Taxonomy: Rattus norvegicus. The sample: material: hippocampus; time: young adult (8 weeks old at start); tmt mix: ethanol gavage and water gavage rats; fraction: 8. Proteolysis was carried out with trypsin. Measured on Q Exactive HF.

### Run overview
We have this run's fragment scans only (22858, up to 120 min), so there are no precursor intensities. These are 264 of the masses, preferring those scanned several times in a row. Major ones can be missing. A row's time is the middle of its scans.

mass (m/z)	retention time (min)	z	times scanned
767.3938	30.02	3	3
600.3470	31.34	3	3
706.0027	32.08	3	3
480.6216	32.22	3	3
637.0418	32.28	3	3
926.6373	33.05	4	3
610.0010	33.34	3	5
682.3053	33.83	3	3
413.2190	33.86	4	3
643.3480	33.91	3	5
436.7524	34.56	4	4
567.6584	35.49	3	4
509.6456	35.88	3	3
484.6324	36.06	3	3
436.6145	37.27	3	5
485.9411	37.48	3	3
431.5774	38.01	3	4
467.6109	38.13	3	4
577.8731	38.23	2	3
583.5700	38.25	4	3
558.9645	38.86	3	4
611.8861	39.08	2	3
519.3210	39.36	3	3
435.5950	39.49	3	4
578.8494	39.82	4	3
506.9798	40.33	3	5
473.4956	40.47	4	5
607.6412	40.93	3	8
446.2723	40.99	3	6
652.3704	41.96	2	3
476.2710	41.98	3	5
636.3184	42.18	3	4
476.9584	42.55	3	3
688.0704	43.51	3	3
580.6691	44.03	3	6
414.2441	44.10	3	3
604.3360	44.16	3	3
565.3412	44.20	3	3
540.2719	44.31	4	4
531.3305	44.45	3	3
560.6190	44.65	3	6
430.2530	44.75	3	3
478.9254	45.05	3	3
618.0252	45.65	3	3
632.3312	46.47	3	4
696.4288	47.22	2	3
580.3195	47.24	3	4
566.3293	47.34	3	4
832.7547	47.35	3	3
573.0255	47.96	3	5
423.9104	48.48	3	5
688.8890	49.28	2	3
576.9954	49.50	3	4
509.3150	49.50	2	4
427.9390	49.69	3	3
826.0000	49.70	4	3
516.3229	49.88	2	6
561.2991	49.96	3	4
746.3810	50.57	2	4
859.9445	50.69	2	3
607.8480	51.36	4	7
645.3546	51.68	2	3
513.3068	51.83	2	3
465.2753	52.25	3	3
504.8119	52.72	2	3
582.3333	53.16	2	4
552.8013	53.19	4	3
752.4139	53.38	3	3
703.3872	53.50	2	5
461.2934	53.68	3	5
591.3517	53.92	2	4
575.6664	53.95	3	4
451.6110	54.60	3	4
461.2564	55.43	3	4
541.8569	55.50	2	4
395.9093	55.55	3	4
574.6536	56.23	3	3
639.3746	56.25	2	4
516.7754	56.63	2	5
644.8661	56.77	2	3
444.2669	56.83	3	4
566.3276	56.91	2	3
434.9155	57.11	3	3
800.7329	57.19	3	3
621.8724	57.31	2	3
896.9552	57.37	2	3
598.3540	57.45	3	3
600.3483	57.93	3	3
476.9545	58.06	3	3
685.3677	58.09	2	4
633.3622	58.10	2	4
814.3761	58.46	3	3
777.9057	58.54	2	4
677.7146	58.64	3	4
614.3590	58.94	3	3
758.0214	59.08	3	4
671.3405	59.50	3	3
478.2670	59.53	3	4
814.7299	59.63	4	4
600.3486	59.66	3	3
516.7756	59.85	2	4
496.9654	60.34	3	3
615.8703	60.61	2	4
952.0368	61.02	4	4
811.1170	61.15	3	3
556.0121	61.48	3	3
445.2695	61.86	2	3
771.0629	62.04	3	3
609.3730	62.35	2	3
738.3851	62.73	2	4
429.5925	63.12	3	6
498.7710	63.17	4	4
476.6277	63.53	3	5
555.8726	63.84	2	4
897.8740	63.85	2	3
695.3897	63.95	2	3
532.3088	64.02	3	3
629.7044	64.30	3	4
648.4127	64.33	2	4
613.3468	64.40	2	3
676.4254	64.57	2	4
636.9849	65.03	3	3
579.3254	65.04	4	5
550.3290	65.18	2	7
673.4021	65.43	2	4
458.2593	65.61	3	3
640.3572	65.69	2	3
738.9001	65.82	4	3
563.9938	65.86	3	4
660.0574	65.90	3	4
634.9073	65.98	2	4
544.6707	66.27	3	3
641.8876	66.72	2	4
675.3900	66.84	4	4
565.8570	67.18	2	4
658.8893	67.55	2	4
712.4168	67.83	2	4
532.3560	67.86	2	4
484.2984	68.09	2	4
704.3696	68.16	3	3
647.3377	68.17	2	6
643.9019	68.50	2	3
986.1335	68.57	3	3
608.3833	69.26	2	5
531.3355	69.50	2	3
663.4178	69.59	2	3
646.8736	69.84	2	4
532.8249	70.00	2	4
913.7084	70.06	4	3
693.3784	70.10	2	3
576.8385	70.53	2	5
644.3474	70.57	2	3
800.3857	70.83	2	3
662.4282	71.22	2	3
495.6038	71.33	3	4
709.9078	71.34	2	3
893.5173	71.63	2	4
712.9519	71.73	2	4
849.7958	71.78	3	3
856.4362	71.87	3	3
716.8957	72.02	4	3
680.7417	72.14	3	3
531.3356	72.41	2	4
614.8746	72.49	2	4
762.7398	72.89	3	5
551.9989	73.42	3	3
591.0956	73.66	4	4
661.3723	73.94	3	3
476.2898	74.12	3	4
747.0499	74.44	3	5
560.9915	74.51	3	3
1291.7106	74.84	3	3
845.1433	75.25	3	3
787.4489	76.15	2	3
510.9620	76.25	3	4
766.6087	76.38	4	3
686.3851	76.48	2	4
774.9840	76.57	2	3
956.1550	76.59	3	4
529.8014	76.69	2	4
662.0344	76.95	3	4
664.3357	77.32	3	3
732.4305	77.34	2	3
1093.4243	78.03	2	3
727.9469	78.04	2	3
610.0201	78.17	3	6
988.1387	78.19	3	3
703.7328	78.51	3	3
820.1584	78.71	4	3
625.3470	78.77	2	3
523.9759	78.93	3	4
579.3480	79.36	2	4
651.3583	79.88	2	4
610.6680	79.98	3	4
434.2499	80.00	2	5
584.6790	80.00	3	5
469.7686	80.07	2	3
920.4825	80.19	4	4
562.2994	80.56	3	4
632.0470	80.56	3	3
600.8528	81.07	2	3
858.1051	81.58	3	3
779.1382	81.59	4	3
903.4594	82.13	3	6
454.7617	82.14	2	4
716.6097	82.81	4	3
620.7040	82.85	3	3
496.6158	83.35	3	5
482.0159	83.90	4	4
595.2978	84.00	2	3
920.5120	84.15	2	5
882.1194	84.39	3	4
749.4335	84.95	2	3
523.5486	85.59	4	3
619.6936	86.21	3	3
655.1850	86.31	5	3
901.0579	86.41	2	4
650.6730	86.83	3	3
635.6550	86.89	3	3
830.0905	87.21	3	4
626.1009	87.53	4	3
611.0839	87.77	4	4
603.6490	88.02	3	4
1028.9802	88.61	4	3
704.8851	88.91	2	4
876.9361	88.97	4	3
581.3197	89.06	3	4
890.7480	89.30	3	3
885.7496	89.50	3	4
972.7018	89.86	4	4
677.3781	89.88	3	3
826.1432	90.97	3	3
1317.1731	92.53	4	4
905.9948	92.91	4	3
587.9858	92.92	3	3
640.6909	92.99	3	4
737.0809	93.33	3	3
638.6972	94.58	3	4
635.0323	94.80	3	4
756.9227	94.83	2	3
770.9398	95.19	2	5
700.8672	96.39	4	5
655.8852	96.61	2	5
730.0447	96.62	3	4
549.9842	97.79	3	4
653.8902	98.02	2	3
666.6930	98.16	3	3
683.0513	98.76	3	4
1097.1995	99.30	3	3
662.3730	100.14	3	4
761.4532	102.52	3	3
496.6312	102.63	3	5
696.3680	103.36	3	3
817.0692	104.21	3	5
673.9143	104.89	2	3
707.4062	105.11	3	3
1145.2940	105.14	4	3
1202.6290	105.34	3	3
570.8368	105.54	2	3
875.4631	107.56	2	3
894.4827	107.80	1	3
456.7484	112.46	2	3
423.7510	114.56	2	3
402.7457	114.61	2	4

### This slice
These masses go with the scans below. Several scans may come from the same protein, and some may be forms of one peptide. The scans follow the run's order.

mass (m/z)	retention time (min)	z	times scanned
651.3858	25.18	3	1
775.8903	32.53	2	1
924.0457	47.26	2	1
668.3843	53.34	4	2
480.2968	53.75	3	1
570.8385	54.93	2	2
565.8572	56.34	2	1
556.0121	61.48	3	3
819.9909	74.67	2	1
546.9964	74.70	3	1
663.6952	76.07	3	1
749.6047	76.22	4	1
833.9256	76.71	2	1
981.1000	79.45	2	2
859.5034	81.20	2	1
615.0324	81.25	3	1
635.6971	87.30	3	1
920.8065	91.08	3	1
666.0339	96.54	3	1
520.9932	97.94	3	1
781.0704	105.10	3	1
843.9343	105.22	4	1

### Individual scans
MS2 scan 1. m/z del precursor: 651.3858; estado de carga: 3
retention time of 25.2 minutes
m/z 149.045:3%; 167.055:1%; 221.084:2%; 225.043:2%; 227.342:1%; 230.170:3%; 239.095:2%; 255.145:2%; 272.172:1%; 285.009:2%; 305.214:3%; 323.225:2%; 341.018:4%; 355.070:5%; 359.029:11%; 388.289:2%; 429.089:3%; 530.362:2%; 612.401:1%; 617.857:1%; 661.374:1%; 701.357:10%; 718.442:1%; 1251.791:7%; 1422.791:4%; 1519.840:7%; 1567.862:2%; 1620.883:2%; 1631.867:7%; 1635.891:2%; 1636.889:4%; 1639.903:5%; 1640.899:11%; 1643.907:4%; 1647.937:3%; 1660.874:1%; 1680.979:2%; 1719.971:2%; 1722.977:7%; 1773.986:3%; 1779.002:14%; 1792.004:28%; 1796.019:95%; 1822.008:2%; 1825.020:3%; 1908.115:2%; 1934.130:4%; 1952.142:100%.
Proposed sequence: K(tmtpro)PTSTK(tmtpro)PSSSAPR
ID confidence: leaning, 80%
Could also be: (tmtpro)-KPTSTK(tmtpro)PSSSAPR, doubtful, 10%
These differ only in where the modification sits.
Assignments under the best match:
ion	m/z
y(2)	272.172
y(7)	701.357
y(9)^2	617.857
y(10)^2	661.374
y(11)	1422.791
y(12)	1519.840
b(2)	530.362
b(4)	718.442
b(6)	1251.791
b(11)	1680.979
y(2)-NH3	255.145
parent	1952.142
intact tag	305.214

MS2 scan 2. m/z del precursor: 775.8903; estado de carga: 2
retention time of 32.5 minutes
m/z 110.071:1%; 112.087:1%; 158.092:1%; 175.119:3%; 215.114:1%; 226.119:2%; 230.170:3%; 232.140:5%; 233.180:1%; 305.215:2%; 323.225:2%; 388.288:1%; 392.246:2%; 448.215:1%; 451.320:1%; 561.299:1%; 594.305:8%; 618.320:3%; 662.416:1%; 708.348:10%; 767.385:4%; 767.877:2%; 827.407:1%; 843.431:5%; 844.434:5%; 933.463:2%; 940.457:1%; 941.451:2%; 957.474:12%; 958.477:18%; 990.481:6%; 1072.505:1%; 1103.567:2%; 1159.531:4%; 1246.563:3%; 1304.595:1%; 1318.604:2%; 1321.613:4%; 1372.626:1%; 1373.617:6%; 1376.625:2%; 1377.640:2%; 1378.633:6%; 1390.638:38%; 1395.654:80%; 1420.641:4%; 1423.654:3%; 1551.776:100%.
Proposed sequence: (tmtpro)-SSDNPQGLSEGR
ID confidence: confident, 99%
Assignments:
ion	m/z
y(1)	175.119
y(2)	232.140
y(4)	448.215
y(5)	561.299
y(6)	618.320
y(8)	843.431
y(9)	957.474
y(10)	1072.505
y(11)	1159.531
b(1)	392.246
b(3)	594.305
b(4)	708.348
b(6)	933.463
b(7)	990.481
b(8)	1103.567
y(1)-NH3	158.092
y(2)-NH3	215.114
y(9)-NH3	940.457
imm(R-NH3)	112.087
intact tag	305.215

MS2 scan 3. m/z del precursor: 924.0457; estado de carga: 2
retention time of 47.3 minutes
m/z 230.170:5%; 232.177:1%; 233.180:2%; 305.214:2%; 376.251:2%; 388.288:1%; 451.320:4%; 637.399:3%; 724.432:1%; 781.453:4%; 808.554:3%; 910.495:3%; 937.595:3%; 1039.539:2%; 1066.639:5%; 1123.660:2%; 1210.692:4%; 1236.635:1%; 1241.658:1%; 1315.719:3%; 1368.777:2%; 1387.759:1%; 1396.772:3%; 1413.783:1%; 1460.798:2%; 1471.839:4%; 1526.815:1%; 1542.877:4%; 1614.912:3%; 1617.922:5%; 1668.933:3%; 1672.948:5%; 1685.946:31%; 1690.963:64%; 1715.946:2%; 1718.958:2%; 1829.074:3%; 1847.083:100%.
Proposed sequence: (tmtpro)-AK(tmtpro)EEGSWK(tmtpro)
ID confidence: fairly confident, 90%
Assignments:
ion	m/z
y(1)	451.320
y(2)	637.399
y(3)	724.432
y(4)	781.453
y(5)	910.495
y(6)	1039.539
y(7)	1471.839
b(1)	376.251
b(2)	808.554
b(3)	937.595
b(4)	1066.639
b(5)	1123.660
b(6)	1210.692
b(7)	1396.772
a(7)	1368.777
parent	1847.083
intact tag	305.214

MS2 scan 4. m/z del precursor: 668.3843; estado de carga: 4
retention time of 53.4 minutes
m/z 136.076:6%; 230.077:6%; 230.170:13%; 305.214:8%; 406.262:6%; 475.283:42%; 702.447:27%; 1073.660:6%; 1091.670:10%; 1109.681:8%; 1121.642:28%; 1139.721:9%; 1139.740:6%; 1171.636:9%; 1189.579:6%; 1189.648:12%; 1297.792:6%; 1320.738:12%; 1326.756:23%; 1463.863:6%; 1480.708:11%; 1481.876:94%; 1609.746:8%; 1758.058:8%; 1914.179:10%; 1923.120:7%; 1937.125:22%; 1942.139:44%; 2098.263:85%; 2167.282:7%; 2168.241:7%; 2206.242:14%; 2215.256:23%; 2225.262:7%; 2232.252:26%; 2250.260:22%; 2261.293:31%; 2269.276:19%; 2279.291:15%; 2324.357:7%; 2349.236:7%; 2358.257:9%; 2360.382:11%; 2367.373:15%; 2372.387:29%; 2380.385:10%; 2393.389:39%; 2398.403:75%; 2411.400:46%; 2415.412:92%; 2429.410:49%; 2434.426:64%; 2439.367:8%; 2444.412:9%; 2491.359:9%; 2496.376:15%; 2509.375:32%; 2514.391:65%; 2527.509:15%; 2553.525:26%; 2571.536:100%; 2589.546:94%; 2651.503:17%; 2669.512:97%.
Proposed sequence: (tmtpro)-TS(ph)PSK(tmtpro)PSSAPALRPGPK(tmtpro)
ID confidence: fairly confident, 90%
Assignments:
ion	m/z
y(4)	702.447
y(8)	1139.721
y(10)	1297.792
y(12)	1481.876
y(13)	1914.179
y(15)	2098.263
b(1)	406.262
b(5)	1189.648
y(12)-H2O	1463.863
y(16)-H3PO4	2167.282
b(2)-H3PO4	475.283
b(5)-H3PO4	1091.670
b(5)-H2O	1171.636
intact tag	305.214

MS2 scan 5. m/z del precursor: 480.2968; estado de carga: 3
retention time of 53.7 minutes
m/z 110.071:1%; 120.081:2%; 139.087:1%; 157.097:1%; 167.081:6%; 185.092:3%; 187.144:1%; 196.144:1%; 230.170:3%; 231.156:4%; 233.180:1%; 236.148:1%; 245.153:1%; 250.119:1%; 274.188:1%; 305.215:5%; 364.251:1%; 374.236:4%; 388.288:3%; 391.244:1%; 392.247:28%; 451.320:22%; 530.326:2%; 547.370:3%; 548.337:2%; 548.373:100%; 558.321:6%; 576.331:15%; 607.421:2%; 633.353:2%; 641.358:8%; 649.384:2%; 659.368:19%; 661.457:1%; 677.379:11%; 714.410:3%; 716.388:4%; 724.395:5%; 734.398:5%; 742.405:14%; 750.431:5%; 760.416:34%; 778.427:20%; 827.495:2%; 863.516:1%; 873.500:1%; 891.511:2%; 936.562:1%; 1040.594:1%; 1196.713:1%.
Proposed sequence: (tmtpro)-SPSTTLPK(tmtpro)
ID confidence: confident, 99%
Assignments:
ion	m/z
y(1)	451.320
y(2)	548.373
y(3)	661.457
b(1)	392.247
b(3)	576.331
b(4)	677.379
b(5)	778.427
b(6)	891.511
b(3)-H2O	558.321
b(4)-H2O	659.368
b(5)-H2O	760.416
b(6)-H2O	873.500
a(1)	364.251
a(3)	548.337
a(4)	649.384
a(5)	750.431
a(6)	863.516
internal PS-CO	157.097
internal PS-H2O	167.081
internal PS	185.092
intact tag	305.215

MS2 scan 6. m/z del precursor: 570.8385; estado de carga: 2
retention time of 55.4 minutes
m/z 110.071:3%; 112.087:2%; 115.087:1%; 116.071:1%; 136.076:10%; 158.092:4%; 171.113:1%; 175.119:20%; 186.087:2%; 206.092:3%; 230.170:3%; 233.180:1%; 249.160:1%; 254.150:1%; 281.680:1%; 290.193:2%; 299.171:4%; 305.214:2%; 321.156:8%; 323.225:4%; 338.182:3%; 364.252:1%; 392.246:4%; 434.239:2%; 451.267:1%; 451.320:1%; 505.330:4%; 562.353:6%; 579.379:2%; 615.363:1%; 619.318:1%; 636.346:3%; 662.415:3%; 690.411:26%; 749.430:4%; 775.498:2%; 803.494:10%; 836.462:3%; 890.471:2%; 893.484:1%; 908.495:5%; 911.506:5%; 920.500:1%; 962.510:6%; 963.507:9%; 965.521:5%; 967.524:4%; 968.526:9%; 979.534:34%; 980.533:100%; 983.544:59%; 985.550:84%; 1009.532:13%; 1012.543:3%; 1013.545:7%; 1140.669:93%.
Proposed sequence: (tmtpro)-SLGQIYR
ID confidence: leaning, 80%
Could also be: (tmtpro)-SLGQLYR, doubtful, 15%
The I/L forms fit the peaks equally well.
Assignments under the best match:
ion	m/z
y(1)	175.119
y(2)	338.182
y(3)	451.267
y(5)	636.346
y(6)	749.430
b(1)	392.246
b(2)	505.330
b(3)	562.353
b(4)	690.411
b(5)	803.494
y(1)-NH3	158.092
y(2)-NH3	321.156
y(3)-NH3	434.239
y(5)-NH3	619.318
a(1)	364.252
a(4)	662.415
a(5)	775.498
parent	1140.669
imm(R-NH3)	112.087
imm(Y)	136.076
intact tag	305.214

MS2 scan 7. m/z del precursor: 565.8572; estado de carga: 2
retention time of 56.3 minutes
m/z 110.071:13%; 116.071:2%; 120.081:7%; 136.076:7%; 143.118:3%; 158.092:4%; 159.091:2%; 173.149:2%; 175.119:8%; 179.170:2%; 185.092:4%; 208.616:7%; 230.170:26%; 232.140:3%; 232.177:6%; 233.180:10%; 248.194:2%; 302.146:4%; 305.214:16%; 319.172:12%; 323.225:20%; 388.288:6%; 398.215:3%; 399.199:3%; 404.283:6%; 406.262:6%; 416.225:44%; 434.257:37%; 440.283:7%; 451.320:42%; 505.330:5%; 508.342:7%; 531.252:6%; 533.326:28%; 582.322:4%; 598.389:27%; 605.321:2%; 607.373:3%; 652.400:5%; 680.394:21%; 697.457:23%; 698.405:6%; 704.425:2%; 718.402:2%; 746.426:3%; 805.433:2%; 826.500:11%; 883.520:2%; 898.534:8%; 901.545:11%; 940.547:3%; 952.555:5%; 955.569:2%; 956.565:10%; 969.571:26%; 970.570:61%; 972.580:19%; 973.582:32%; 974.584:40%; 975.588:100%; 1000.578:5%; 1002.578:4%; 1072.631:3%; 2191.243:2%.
Proposed sequence: not identified

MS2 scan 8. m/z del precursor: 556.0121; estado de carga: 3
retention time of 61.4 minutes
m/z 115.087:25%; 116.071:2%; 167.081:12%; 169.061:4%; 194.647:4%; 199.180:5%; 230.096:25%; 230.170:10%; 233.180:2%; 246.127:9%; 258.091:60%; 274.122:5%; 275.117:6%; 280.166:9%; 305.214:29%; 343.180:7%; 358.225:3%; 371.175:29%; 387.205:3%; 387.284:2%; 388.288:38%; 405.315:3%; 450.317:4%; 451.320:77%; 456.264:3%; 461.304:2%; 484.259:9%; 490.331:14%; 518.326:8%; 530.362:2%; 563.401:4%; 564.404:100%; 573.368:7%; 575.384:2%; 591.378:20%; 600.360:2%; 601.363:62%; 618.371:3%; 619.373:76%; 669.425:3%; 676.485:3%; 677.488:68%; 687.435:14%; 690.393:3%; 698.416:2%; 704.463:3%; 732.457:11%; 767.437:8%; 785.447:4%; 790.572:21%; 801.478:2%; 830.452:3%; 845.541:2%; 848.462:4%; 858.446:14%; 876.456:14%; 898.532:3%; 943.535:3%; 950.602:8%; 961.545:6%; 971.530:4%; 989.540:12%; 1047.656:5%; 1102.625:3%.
Proposed sequence: EGK(tmtpro)PC(cam)IIIK(tmtpro)
ID confidence: confident, 99%
Assignments:
ion	m/z
y(1)	451.320
y(2)	564.404
y(3)	677.488
y(4)	790.572
y(5)	950.602
y(6)	1047.656
b(3)	619.373
b(5)	876.456
b(6)	989.540
b(7)	1102.625
b(2)-H2O	169.061
b(3)-H2O	601.363
b(4)-H2O	698.416
b(5)-H2O	858.446
b(6)-H2O	971.530
a(3)	591.378
a(5)	848.462
a(6)	961.545
internal PC(cam)-CO	230.096
internal C(cam)I-CO	246.127
internal PC(cam)	258.091
internal C(cam)I	274.122
internal PC(cam)I	371.175
internal C(cam)II	387.205
internal PC(cam)II	484.259
internal GK(tmtpro)	490.331
internal K(tmtpro)P	530.362
internal K(tmtpro)PC(cam)	690.393
intact tag	305.214

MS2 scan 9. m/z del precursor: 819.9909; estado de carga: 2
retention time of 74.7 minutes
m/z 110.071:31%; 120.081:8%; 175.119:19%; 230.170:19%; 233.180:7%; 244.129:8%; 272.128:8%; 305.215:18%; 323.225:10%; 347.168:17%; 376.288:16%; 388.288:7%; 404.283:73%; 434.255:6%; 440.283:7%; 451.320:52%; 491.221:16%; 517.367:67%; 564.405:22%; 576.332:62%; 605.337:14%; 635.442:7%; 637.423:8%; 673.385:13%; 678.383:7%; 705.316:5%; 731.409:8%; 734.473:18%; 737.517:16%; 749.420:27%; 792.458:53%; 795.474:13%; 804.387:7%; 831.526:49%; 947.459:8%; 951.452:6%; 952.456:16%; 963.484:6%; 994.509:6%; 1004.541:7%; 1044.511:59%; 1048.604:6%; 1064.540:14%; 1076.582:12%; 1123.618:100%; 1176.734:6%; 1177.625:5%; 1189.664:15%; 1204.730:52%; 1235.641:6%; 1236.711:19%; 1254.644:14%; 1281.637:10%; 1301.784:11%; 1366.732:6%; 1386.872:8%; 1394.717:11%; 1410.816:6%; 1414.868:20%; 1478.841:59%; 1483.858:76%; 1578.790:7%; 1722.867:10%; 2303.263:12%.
Proposed sequence: (tmtpro)-VIPTEC(cam)AIK(tmtpro)
ID confidence: confident, 99%
Assignments:
ion	m/z
y(1)	451.320
y(2)	564.405
y(3)	635.442
y(4)	795.474
b(1)	404.283
b(2)	517.367
b(6)	1004.541
a(1)	376.288
intact tag	305.215

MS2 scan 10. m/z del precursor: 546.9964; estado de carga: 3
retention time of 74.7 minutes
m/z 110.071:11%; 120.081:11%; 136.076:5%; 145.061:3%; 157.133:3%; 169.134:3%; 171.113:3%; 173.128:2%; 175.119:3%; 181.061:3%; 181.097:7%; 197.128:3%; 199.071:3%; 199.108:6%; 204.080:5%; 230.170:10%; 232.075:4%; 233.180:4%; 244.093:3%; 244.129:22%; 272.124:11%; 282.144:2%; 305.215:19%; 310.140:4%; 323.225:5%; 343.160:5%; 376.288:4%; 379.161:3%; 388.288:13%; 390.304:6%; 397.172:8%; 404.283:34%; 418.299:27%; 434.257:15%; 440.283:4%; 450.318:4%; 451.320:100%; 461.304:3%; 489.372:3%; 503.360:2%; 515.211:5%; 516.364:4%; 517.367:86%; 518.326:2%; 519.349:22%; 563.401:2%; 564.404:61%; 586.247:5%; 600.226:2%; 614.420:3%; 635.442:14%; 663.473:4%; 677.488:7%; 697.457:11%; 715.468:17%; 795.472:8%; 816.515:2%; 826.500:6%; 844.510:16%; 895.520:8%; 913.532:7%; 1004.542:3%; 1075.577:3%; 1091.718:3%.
Same neutral mass as scan 9, at another charge and at about the same time. The peaks in common include that scan's b(1), b(2), b(6), y(1), y(2), y(3) and y(4).
Proposed sequence: (tmtpro)-VIPTEC(cam)AIK(tmtpro)
ID confidence: confident, 99%
Assignments:
ion	m/z
y(1)	451.320
y(2)	564.404
y(3)	635.442
y(4)	795.472
b(1)	404.283
b(2)	517.367
b(3)	614.420
b(4)	715.468
b(5)	844.510
b(6)	1004.542
b(7)	1075.577
b(4)-H2O	697.457
b(5)-H2O	826.500
a(1)	376.288
a(2)	489.372
a(5)	816.515
internal PT-CO	171.113
internal PT-H2O	181.097
internal PT	199.108
internal C(cam)A-CO	204.080
internal C(cam)A	232.075
intact tag	305.215

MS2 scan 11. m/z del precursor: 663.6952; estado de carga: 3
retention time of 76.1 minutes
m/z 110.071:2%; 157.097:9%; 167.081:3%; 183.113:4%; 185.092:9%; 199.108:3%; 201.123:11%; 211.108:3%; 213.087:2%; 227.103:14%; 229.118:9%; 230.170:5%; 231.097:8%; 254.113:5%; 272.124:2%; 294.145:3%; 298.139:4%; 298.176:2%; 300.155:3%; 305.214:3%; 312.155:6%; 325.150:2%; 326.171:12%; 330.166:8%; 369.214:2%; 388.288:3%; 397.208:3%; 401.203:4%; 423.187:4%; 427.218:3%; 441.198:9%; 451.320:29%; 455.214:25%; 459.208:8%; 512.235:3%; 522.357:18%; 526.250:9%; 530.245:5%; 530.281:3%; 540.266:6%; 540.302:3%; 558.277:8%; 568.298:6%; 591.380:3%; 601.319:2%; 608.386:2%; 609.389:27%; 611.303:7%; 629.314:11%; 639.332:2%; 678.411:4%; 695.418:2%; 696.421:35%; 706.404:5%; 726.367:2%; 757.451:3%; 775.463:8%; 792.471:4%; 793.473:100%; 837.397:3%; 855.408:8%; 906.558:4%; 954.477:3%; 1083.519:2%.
Proposed sequence: EVTEVAPEVEIPSSAK(tmtpro)
ID confidence: confident, 99%
Assignments:
ion	m/z
y(1)	451.320
y(2)	522.357
y(3)	609.389
y(4)	696.421
y(5)	793.473
y(6)	906.558
b(2)	229.118
b(3)	330.166
b(4)	459.208
b(5)	558.277
b(6)	629.314
b(7)	726.367
b(8)	855.408
b(9)	954.477
b(10)	1083.519
y(3)-H2O	591.380
y(4)-H2O	678.411
y(5)-H2O	775.463
b(2)-H2O	211.108
b(3)-H2O	312.155
b(4)-H2O	441.198
b(5)-H2O	540.266
b(6)-H2O	611.303
b(8)-H2O	837.397
a(2)	201.123
a(5)	530.281
a(6)	601.319
internal PS-CO	157.097
internal PS-H2O	167.081
internal PS	185.092
internal PE-CO	199.108
internal TE-H2O	213.087
internal PE	227.103
internal TE	231.097
internal PSS-H2O	254.113
internal PSS	272.124
internal APE	298.139
internal IPS	298.176
internal EVA	300.155
internal PEV	326.171
internal EVAP	397.208
internal TEVA	401.203
internal EIPS	427.218
internal PEVE	455.214
internal PEVEI	568.298
intact tag	305.214

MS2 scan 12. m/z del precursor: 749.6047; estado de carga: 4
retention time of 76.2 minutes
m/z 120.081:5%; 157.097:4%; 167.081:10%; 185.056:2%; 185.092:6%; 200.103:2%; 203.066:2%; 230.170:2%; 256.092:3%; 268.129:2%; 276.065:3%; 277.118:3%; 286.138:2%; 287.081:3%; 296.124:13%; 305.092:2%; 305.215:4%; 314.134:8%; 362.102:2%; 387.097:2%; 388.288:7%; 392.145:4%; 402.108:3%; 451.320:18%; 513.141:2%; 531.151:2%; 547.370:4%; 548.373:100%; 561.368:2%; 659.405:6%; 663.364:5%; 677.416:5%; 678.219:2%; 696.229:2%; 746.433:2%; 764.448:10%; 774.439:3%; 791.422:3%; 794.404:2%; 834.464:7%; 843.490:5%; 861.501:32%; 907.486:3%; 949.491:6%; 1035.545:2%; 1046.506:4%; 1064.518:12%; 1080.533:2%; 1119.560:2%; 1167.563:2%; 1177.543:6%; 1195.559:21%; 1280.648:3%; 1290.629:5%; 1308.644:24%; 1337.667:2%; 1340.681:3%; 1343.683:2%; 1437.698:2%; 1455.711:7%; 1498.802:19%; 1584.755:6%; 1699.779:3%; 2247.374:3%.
Proposed sequence: DSAQK(tmtpro)DDMIFEDC(cam)GSMPSEPK(tmtpro)
ID confidence: confident, 99%
Assignments:
ion	m/z
y(1)	451.320
y(2)	548.373
y(3)	677.416
y(4)	764.448
y(5)	861.501
b(2)	203.066
b(5)	834.464
b(6)	949.491
b(7)	1064.518
b(8)	1195.559
b(9)	1308.644
b(10)	1455.711
b(11)	1584.755
b(12)	1699.779
y(3)-H2O	659.405
y(4)-H2O	746.433
y(5)-H2O	843.490
y(8)-NH3	1119.560
b(2)-H2O	185.056
b(3)-H2O	256.092
b(7)-H2O	1046.506
b(8)-H2O	1177.543
b(9)-H2O	1290.629
b(10)-H2O	1437.698
a(8)	1167.563
a(9)	1280.648
internal PS-CO	157.097
internal PS-H2O	167.081
internal PS	185.092
internal AQ	200.103
internal DC(cam)	276.065
internal FE	277.118
internal C(cam)GS-H2O	287.081
internal PSE-H2O	296.124
internal C(cam)GS	305.092
internal PSE	314.134
internal DDM	362.102
internal FED	392.145
internal QK(tmtpro)	561.368
internal K(tmtpro)DD	663.364
internal QK(tmtpro)DD	791.422
internal K(tmtpro)DDM	794.404
imm(F)	120.081
intact tag	305.215

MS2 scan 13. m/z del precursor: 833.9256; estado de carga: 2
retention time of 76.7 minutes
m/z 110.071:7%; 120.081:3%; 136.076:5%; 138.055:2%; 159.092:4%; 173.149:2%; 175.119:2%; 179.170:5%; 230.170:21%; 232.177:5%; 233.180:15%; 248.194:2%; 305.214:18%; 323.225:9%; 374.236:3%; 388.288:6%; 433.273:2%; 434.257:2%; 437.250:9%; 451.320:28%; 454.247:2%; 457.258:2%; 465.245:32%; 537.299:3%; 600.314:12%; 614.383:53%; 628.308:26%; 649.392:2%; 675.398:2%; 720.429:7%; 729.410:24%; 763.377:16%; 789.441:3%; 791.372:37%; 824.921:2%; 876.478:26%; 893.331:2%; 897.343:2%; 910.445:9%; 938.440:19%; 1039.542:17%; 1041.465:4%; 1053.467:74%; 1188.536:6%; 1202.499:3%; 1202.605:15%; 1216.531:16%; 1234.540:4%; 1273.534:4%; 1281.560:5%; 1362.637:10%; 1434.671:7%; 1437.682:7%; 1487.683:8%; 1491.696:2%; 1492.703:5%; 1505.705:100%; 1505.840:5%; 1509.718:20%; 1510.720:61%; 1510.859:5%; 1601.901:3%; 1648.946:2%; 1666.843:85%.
Proposed sequence: (tmtpro)-C(cam)YYFDYK(tmtpro)
ID confidence: confident, 99%
Assignments:
ion	m/z
y(1)	451.320
y(2)	614.383
y(3)	729.410
y(4)	876.478
y(5)	1039.542
y(6)	1202.605
b(1)	465.245
b(2)	628.308
b(3)	791.372
b(4)	938.440
b(5)	1053.467
b(6)	1216.531
a(1)	437.250
a(2)	600.314
a(3)	763.377
a(4)	910.445
a(6)	1188.536
parent-H2O^2	824.921
parent	1666.843
imm(F)	120.081
imm(Y)	136.076
intact tag	305.214

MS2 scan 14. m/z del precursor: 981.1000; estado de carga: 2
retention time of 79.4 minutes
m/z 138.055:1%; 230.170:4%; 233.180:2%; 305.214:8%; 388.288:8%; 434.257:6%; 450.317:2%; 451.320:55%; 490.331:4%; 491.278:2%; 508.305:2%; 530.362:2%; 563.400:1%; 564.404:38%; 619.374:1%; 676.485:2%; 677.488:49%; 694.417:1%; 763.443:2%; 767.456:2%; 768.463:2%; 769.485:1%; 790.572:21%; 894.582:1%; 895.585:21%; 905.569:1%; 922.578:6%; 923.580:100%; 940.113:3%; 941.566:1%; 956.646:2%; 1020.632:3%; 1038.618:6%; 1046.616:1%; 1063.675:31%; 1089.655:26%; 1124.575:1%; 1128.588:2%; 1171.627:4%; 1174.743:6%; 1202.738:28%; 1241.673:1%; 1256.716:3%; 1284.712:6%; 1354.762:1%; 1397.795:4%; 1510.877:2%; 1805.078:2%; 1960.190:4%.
Against scan 8, the neutral mass is about 295.17 Da heavier. The peaks in common include scan 8's y(1), y(2), y(3) and y(4). Moved by the same mass: that scan's b(5) to 1171.627, b(6) to 1284.712, b(7) to 1397.795.
Proposed sequence: (tmtpro)-EGK(tmtpro)PC(triox)IIIK(tmtpro)
ID confidence: fairly confident, 90%
Assignments:
ion	m/z
y(1)	451.320
y(2)	564.404
y(3)	677.488
y(4)	790.572
y(5)	941.566
y(6)	1038.618
b(1)	434.257
b(2)	491.278
b(3)	923.580
b(4)	1020.632
b(5)	1171.627
b(6)	1284.712
b(7)	1397.795
b(8)	1510.877
b(3)-H2O	905.569
a(3)	895.585
a(6)	1256.716
internal GK(tmtpro)	490.331
internal K(tmtpro)P	530.362
intact tag	305.214

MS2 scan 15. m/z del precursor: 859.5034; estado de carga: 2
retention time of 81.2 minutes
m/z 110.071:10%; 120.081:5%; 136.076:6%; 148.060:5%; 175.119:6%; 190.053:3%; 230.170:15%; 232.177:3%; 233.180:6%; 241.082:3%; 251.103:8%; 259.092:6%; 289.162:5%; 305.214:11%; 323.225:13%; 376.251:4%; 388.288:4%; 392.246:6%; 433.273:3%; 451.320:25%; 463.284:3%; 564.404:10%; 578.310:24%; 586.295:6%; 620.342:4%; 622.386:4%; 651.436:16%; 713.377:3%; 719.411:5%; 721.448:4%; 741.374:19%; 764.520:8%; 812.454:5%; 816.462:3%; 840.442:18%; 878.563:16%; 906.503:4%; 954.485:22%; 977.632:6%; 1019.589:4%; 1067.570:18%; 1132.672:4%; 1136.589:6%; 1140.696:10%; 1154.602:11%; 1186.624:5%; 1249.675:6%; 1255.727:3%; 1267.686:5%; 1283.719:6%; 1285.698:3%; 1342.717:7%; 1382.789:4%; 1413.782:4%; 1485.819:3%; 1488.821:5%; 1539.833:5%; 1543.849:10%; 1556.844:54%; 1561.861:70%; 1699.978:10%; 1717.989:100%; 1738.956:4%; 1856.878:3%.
Proposed sequence: (tmtpro)-SADYVNLSLK(tmtpro)
ID confidence: confident, 99%
Assignments:
ion	m/z
y(1)	451.320
y(2)	564.404
y(3)	651.436
y(4)	764.520
y(5)	878.563
y(6)	977.632
y(7)	1140.696
y(8)	1255.727
b(1)	392.246
b(2)	463.284
b(3)	578.310
b(4)	741.374
b(5)	840.442
b(6)	954.485
b(7)	1067.570
b(8)	1154.602
b(9)	1267.686
b(8)-H2O	1136.589
b(9)-H2O	1249.675
a(4)	713.377
parent	1717.989
imm(Y)	136.076
intact tag	305.214

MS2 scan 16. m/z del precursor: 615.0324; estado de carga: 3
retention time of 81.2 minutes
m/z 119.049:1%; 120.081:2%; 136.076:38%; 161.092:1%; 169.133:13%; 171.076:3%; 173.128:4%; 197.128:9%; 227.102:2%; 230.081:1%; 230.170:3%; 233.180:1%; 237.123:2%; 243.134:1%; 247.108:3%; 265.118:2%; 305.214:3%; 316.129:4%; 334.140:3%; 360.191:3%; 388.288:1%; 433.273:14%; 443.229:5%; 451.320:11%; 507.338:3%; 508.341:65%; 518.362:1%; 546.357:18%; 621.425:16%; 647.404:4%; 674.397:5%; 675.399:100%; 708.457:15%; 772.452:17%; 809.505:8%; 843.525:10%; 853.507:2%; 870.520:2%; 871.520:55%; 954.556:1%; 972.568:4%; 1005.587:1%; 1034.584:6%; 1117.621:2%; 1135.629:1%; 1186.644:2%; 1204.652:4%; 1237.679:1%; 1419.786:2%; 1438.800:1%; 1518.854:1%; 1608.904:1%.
Proposed sequence: (tmtpro)-QLEPVYTSLGK(tmtpro)
ID confidence: confident, 99%
Assignments:
ion	m/z
y(1)	451.320
y(2)	508.341
y(3)	621.425
y(4)	708.457
y(5)	809.505
y(6)	972.568
b(1)	433.273
b(2)	546.357
b(3)	675.399
b(4)	772.452
b(5)	871.520
b(6)	1034.584
b(7)	1135.629
y(6)-H2O	954.556
b(5)-H2O	853.507
b(7)-H2O	1117.621
b(8)-H2O	1204.652
a(2)	518.362
a(3)	647.404
a(5)	843.525
internal PV-CO	169.133
internal PV	197.128
internal EP	227.102
internal YT-CO	237.123
internal LE	243.134
internal YT-H2O	247.108
internal YT	265.118
internal PVY	360.191
imm(Y)	136.076
intact tag	305.214

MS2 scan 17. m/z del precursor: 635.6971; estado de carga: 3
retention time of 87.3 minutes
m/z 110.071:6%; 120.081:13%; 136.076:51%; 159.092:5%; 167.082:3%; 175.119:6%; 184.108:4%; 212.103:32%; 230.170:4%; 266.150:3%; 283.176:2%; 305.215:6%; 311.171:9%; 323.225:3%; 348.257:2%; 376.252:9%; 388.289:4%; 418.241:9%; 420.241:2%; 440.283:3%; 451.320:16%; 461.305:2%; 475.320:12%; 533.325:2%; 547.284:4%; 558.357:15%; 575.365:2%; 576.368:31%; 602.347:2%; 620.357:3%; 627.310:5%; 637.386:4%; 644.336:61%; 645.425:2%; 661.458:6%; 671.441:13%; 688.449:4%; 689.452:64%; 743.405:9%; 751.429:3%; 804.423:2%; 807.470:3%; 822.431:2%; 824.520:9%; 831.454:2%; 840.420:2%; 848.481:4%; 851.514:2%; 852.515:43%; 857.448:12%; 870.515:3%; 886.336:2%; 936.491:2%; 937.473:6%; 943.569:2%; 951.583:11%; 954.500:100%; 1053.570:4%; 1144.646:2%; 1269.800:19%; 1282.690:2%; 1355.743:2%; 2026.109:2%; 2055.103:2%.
Proposed sequence: (tmtpro)-AVTLYVPNVPEGSVR
ID confidence: confident, 99%
Assignments:
ion	m/z
y(1)	175.119
y(4)	418.241
y(5)	547.284
y(6)	644.336
y(7)	743.405
y(8)	857.448
y(9)	954.500
y(10)	1053.570
b(1)	376.252
b(2)	475.320
b(3)	576.368
b(4)	689.452
b(5)	852.515
b(6)	951.583
y(6)-NH3	627.310
y(8)-NH3	840.420
y(9)-H2O	936.491
y(9)-NH3	937.473
b(3)-H2O	558.357
b(4)-H2O	671.441
a(1)	348.257
a(4)	661.458
a(5)	824.520
internal PN-CO	184.108
internal PN	212.103
internal VPN	311.171
imm(Y)	136.076
intact tag	305.215

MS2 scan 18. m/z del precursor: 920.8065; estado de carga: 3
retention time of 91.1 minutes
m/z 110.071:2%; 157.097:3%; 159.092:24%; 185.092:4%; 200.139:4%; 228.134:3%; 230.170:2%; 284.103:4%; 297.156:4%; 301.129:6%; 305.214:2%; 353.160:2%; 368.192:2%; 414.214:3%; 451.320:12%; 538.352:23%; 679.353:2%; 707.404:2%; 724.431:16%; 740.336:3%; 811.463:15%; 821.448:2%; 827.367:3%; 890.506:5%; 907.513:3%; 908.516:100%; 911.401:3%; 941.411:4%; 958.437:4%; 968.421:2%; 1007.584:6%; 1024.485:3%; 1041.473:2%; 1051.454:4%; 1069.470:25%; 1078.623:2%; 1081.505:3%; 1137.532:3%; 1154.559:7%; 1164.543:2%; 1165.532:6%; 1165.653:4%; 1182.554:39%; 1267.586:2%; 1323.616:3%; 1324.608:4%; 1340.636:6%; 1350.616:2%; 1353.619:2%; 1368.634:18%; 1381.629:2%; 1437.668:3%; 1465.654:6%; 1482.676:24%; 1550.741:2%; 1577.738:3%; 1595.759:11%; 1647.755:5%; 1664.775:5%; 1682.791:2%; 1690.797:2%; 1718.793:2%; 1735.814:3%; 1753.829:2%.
Proposed sequence: TGPFAEHSNQLWNISAVPSWSK(tmtpro)
ID confidence: confident, 99%
Assignments:
ion	m/z
y(1)	451.320
y(2)	538.352
y(3)	724.431
y(4)	811.463
y(5)	908.516
y(6)	1007.584
y(7)	1078.623
y(8)	1165.653
b(7)	740.336
b(8)	827.367
b(9)	941.411
b(10)	1069.470
b(11)	1182.554
b(12)	1368.634
b(13)	1482.676
b(14)	1595.759
b(15)	1682.791
b(16)	1753.829
y(3)-NH3	707.404
y(5)-H2O	890.506
b(10)-H2O	1051.454
b(11)-H2O	1164.543
b(11)-NH3	1165.532
b(12)-H2O	1350.616
b(13)-NH3	1465.654
b(14)-H2O	1577.738
b(15)-H2O	1664.775
b(16)-H2O	1735.814
a(3)	228.134
a(10)	1041.473
a(11)	1154.559
a(12)	1340.636
internal PS-CO	157.097
internal PS	185.092
internal WN	301.129
internal LWN	414.214
imm(H)	110.071
imm(W)	159.092
intact tag	305.214

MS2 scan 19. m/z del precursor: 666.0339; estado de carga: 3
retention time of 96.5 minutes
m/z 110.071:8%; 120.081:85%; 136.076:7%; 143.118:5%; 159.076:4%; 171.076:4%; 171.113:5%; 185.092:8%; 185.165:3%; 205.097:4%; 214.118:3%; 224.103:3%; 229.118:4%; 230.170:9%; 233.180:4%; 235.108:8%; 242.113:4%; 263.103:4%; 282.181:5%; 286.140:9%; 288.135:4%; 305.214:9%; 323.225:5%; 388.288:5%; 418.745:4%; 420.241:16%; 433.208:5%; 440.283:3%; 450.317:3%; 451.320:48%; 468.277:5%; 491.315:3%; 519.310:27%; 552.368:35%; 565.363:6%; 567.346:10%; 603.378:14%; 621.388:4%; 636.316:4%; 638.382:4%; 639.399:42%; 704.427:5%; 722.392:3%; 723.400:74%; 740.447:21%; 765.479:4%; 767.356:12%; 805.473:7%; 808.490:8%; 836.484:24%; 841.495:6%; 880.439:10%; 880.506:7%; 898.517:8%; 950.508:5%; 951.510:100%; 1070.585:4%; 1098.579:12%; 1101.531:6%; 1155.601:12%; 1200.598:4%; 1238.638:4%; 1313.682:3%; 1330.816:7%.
Proposed sequence: (tmtpro)-DVFGLDFGTTSTK(tmtpro)
ID confidence: confident, 99%
Assignments:
ion	m/z
y(1)	451.320
y(2)	552.368
y(3)	639.399
y(4)	740.447
y(5)	841.495
y(6)	898.517
b(1)	420.241
b(2)	519.310
b(4)	723.400
b(5)	836.484
b(6)	951.510
b(7)	1098.579
b(8)	1155.601
y(3)-H2O	621.388
y(6)-H2O	880.506
y(10)-NH3	1313.682
b(9)-H2O	1238.638
a(2)	491.315
a(3)	638.382
a(5)	808.490
a(7)	1070.585
internal GL-CO	143.118
internal GT	159.076
internal GL	171.113
internal FG	205.097
internal LD	229.118
internal DF-CO	235.108
internal DF	263.103
internal GLD	286.140
internal FGLD	433.208
imm(F)	120.081
intact tag	305.214

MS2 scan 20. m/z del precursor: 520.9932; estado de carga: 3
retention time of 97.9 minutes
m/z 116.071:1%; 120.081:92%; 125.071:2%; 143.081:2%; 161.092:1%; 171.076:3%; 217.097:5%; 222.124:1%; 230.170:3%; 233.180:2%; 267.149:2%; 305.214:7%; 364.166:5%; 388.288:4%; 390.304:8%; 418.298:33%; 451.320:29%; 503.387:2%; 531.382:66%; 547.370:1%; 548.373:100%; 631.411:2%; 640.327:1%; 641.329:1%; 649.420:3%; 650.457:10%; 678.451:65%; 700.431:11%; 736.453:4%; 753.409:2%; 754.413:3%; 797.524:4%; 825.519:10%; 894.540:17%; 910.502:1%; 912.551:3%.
Proposed sequence: (tmtpro)-ILFFSTPK(tmtpro)
ID confidence: confident, 99%
Assignments:
ion	m/z
y(1)	451.320
y(2)	548.373
y(3)	649.420
y(4)	736.453
b(1)	418.298
b(2)	531.382
b(3)	678.451
b(4)	825.519
b(5)	912.551
y(3)-H2O	631.411
b(5)-H2O	894.540
a(1)	390.304
a(2)	503.387
a(3)	650.457
a(4)	797.524
imm(F)	120.081
intact tag	305.214

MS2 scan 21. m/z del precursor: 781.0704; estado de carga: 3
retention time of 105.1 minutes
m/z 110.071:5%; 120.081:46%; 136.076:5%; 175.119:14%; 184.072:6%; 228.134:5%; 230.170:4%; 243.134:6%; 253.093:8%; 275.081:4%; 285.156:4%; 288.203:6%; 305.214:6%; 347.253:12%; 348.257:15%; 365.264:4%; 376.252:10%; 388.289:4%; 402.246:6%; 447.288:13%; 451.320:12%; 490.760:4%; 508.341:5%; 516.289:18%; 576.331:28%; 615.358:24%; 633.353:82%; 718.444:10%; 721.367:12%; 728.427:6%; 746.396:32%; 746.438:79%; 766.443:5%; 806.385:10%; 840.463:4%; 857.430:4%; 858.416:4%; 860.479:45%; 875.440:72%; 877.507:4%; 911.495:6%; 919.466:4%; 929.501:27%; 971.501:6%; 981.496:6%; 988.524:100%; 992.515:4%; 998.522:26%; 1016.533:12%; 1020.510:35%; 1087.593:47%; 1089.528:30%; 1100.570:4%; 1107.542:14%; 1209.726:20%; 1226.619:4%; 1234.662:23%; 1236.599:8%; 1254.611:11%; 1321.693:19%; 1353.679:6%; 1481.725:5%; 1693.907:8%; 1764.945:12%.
Proposed sequence: (tmtpro)-AAEGLNC(cam)SFVLEMVNNIR
ID confidence: confident, 99%
Assignments:
ion	m/z
y(1)	175.119
y(2)	288.203
y(3)	402.246
y(4)	516.289
y(5)	615.358
y(6)	746.396
y(7)	875.440
y(8)	988.524
y(9)	1087.593
y(10)	1234.662
y(11)	1321.693
y(12)	1481.725
b(1)	376.252
b(2)	447.288
b(3)	576.331
b(4)	633.353
b(5)	746.438
b(6)	860.479
b(7)	1020.510
b(8)	1107.542
b(9)	1254.611
b(10)	1353.679
y(7)-H2O	857.430
y(7)-NH3	858.416
y(8)-NH3	971.501
b(5)-H2O	728.427
b(8)-H2O	1089.528
b(9)-H2O	1236.599
a(1)	348.257
a(5)	718.444
a(7)	992.515
a(9)	1226.619
internal LN	228.134
internal LE	243.134
internal NC(cam)	275.081
internal GLN	285.156
imm(F)	120.081
intact tag	305.214

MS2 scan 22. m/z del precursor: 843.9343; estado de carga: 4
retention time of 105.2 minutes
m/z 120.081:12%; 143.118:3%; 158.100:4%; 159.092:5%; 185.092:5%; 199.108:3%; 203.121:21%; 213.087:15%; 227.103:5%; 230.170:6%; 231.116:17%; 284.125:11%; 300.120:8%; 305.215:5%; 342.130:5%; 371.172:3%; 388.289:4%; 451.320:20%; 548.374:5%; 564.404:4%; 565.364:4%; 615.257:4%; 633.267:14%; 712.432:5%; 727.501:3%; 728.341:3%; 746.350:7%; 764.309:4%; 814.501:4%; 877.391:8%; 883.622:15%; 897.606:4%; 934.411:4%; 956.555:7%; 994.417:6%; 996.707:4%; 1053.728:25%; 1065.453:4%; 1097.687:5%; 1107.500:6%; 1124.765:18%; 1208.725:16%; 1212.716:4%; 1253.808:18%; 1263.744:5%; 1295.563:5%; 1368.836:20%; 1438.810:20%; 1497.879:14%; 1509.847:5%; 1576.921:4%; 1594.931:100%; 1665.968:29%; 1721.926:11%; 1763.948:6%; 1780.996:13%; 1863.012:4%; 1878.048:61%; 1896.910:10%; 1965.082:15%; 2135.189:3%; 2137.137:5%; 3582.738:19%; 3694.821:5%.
Proposed sequence: MVMPSWFDLMGLSPDAPEDEAGIK(tmtpro)K(tmtpro)
ID confidence: confident, 99%
Assignments:
ion	m/z
y(1)	451.320
y(2)	883.622
y(3)	996.707
y(4)	1053.728
y(5)	1124.765
y(6)	1253.808
y(7)	1368.836
y(8)	1497.879
y(9)	1594.931
y(10)	1665.968
y(11)	1780.996
y(12)	1878.048
y(13)	1965.082
y(15)	2135.189
b(2)	231.116
b(8)	994.417
b(9)	1107.500
b(11)	1295.563
y(9)-H2O	1576.921
a(2)	203.121
internal PS	185.092
internal PE-CO	199.108
internal PD	213.087
internal PE	227.103
internal PDA	284.125
internal SPD	300.120
internal PED	342.130
internal PSW	371.172
internal PSWFD	633.267
internal PSWFDL	746.350
imm(F)	120.081
imm(W)	159.092
intact tag	305.215

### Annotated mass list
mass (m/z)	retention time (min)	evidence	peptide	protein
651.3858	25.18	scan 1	K(tmtpro)PTSTK(tmtpro)PSSSAPR (site uncertain)	Map4
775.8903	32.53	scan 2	(tmtpro)-SSDNPQGLSEGR	Map2
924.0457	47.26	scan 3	(tmtpro)-AK(tmtpro)EEGSWK(tmtpro)	Atp1b1
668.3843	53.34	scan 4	(tmtpro)-TS(ph)PSK(tmtpro)PSSAPALRPGPK(tmtpro)	Map4
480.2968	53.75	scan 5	(tmtpro)-SPSTTLPK(tmtpro)	Map4
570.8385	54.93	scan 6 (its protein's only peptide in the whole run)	(tmtpro)-SLGQIYR (I or L uncertain)	Slc17a6 (rests on one peptide)
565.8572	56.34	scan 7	unknown	-
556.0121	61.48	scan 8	EGK(tmtpro)PC(cam)IIIK(tmtpro)	Atp1b1
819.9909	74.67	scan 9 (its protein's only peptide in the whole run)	(tmtpro)-VIPTEC(cam)AIK(tmtpro)	Riok3 (rests on one peptide)
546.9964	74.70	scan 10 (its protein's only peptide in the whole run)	(tmtpro)-VIPTEC(cam)AIK(tmtpro)	Riok3 (rests on one peptide)
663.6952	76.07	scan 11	EVTEVAPEVEIPSSAK(tmtpro)	Map2
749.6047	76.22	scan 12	DSAQK(tmtpro)DDMIFEDC(cam)GSMPSEPK(tmtpro)	Atp1b1
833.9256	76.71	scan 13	(tmtpro)-C(cam)YYFDYK(tmtpro)	Psmd8
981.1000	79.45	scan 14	(tmtpro)-EGK(tmtpro)PC(triox)IIIK(tmtpro)	Atp1b1
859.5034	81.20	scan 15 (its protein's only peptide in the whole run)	(tmtpro)-SADYVNLSLK(tmtpro)	Nrxn2 (rests on one peptide)
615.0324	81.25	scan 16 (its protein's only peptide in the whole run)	(tmtpro)-QLEPVYTSLGK(tmtpro)	Pdia4 (rests on one peptide)
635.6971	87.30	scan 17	(tmtpro)-AVTLYVPNVPEGSVR	Rabgap1l
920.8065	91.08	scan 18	TGPFAEHSNQLWNISAVPSWSK(tmtpro)	Ptpa
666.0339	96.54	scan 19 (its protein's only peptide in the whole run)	(tmtpro)-DVFGLDFGTTSTK(tmtpro)	Lztr1 (rests on one peptide)
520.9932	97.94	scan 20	(tmtpro)-ILFFSTPK(tmtpro)	Psmd8
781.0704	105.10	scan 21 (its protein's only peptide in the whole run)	(tmtpro)-AAEGLNC(cam)SFVLEMVNNIR	Dgkd (rests on one peptide)
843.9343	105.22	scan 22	MVMPSWFDLMGLSPDAPEDEAGIK(tmtpro)K(tmtpro)	Lypla2

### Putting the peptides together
- Scans 1, 4 and 5: 3 peptides of Microtubule-associated protein 4 (Map4, Q5M7W5). These scans cover residues 760-776, 799-806 and 881-893 of its 1057 residues.
- Scans 2 and 11: 2 peptides of Microtubule-associated protein (Map2, F1LNK0). These scans cover residues 179-190 and 217-232 of its 1942 residues.
- Scans 3, 8, 12 and 14: 3 peptides of Sodium/potassium-transporting ATPase subunit beta-1 (Atp1b1, P07340). These scans cover residues 6-13, 114-134 and 171-179 of its 304 residues.
- Scans 13 and 20: 2 peptides of 26S proteasome non-ATPase regulatory subunit 8 (Psmd8, F1LMQ3). These scans cover residues 176-182 and 293-300 of its 353 residues.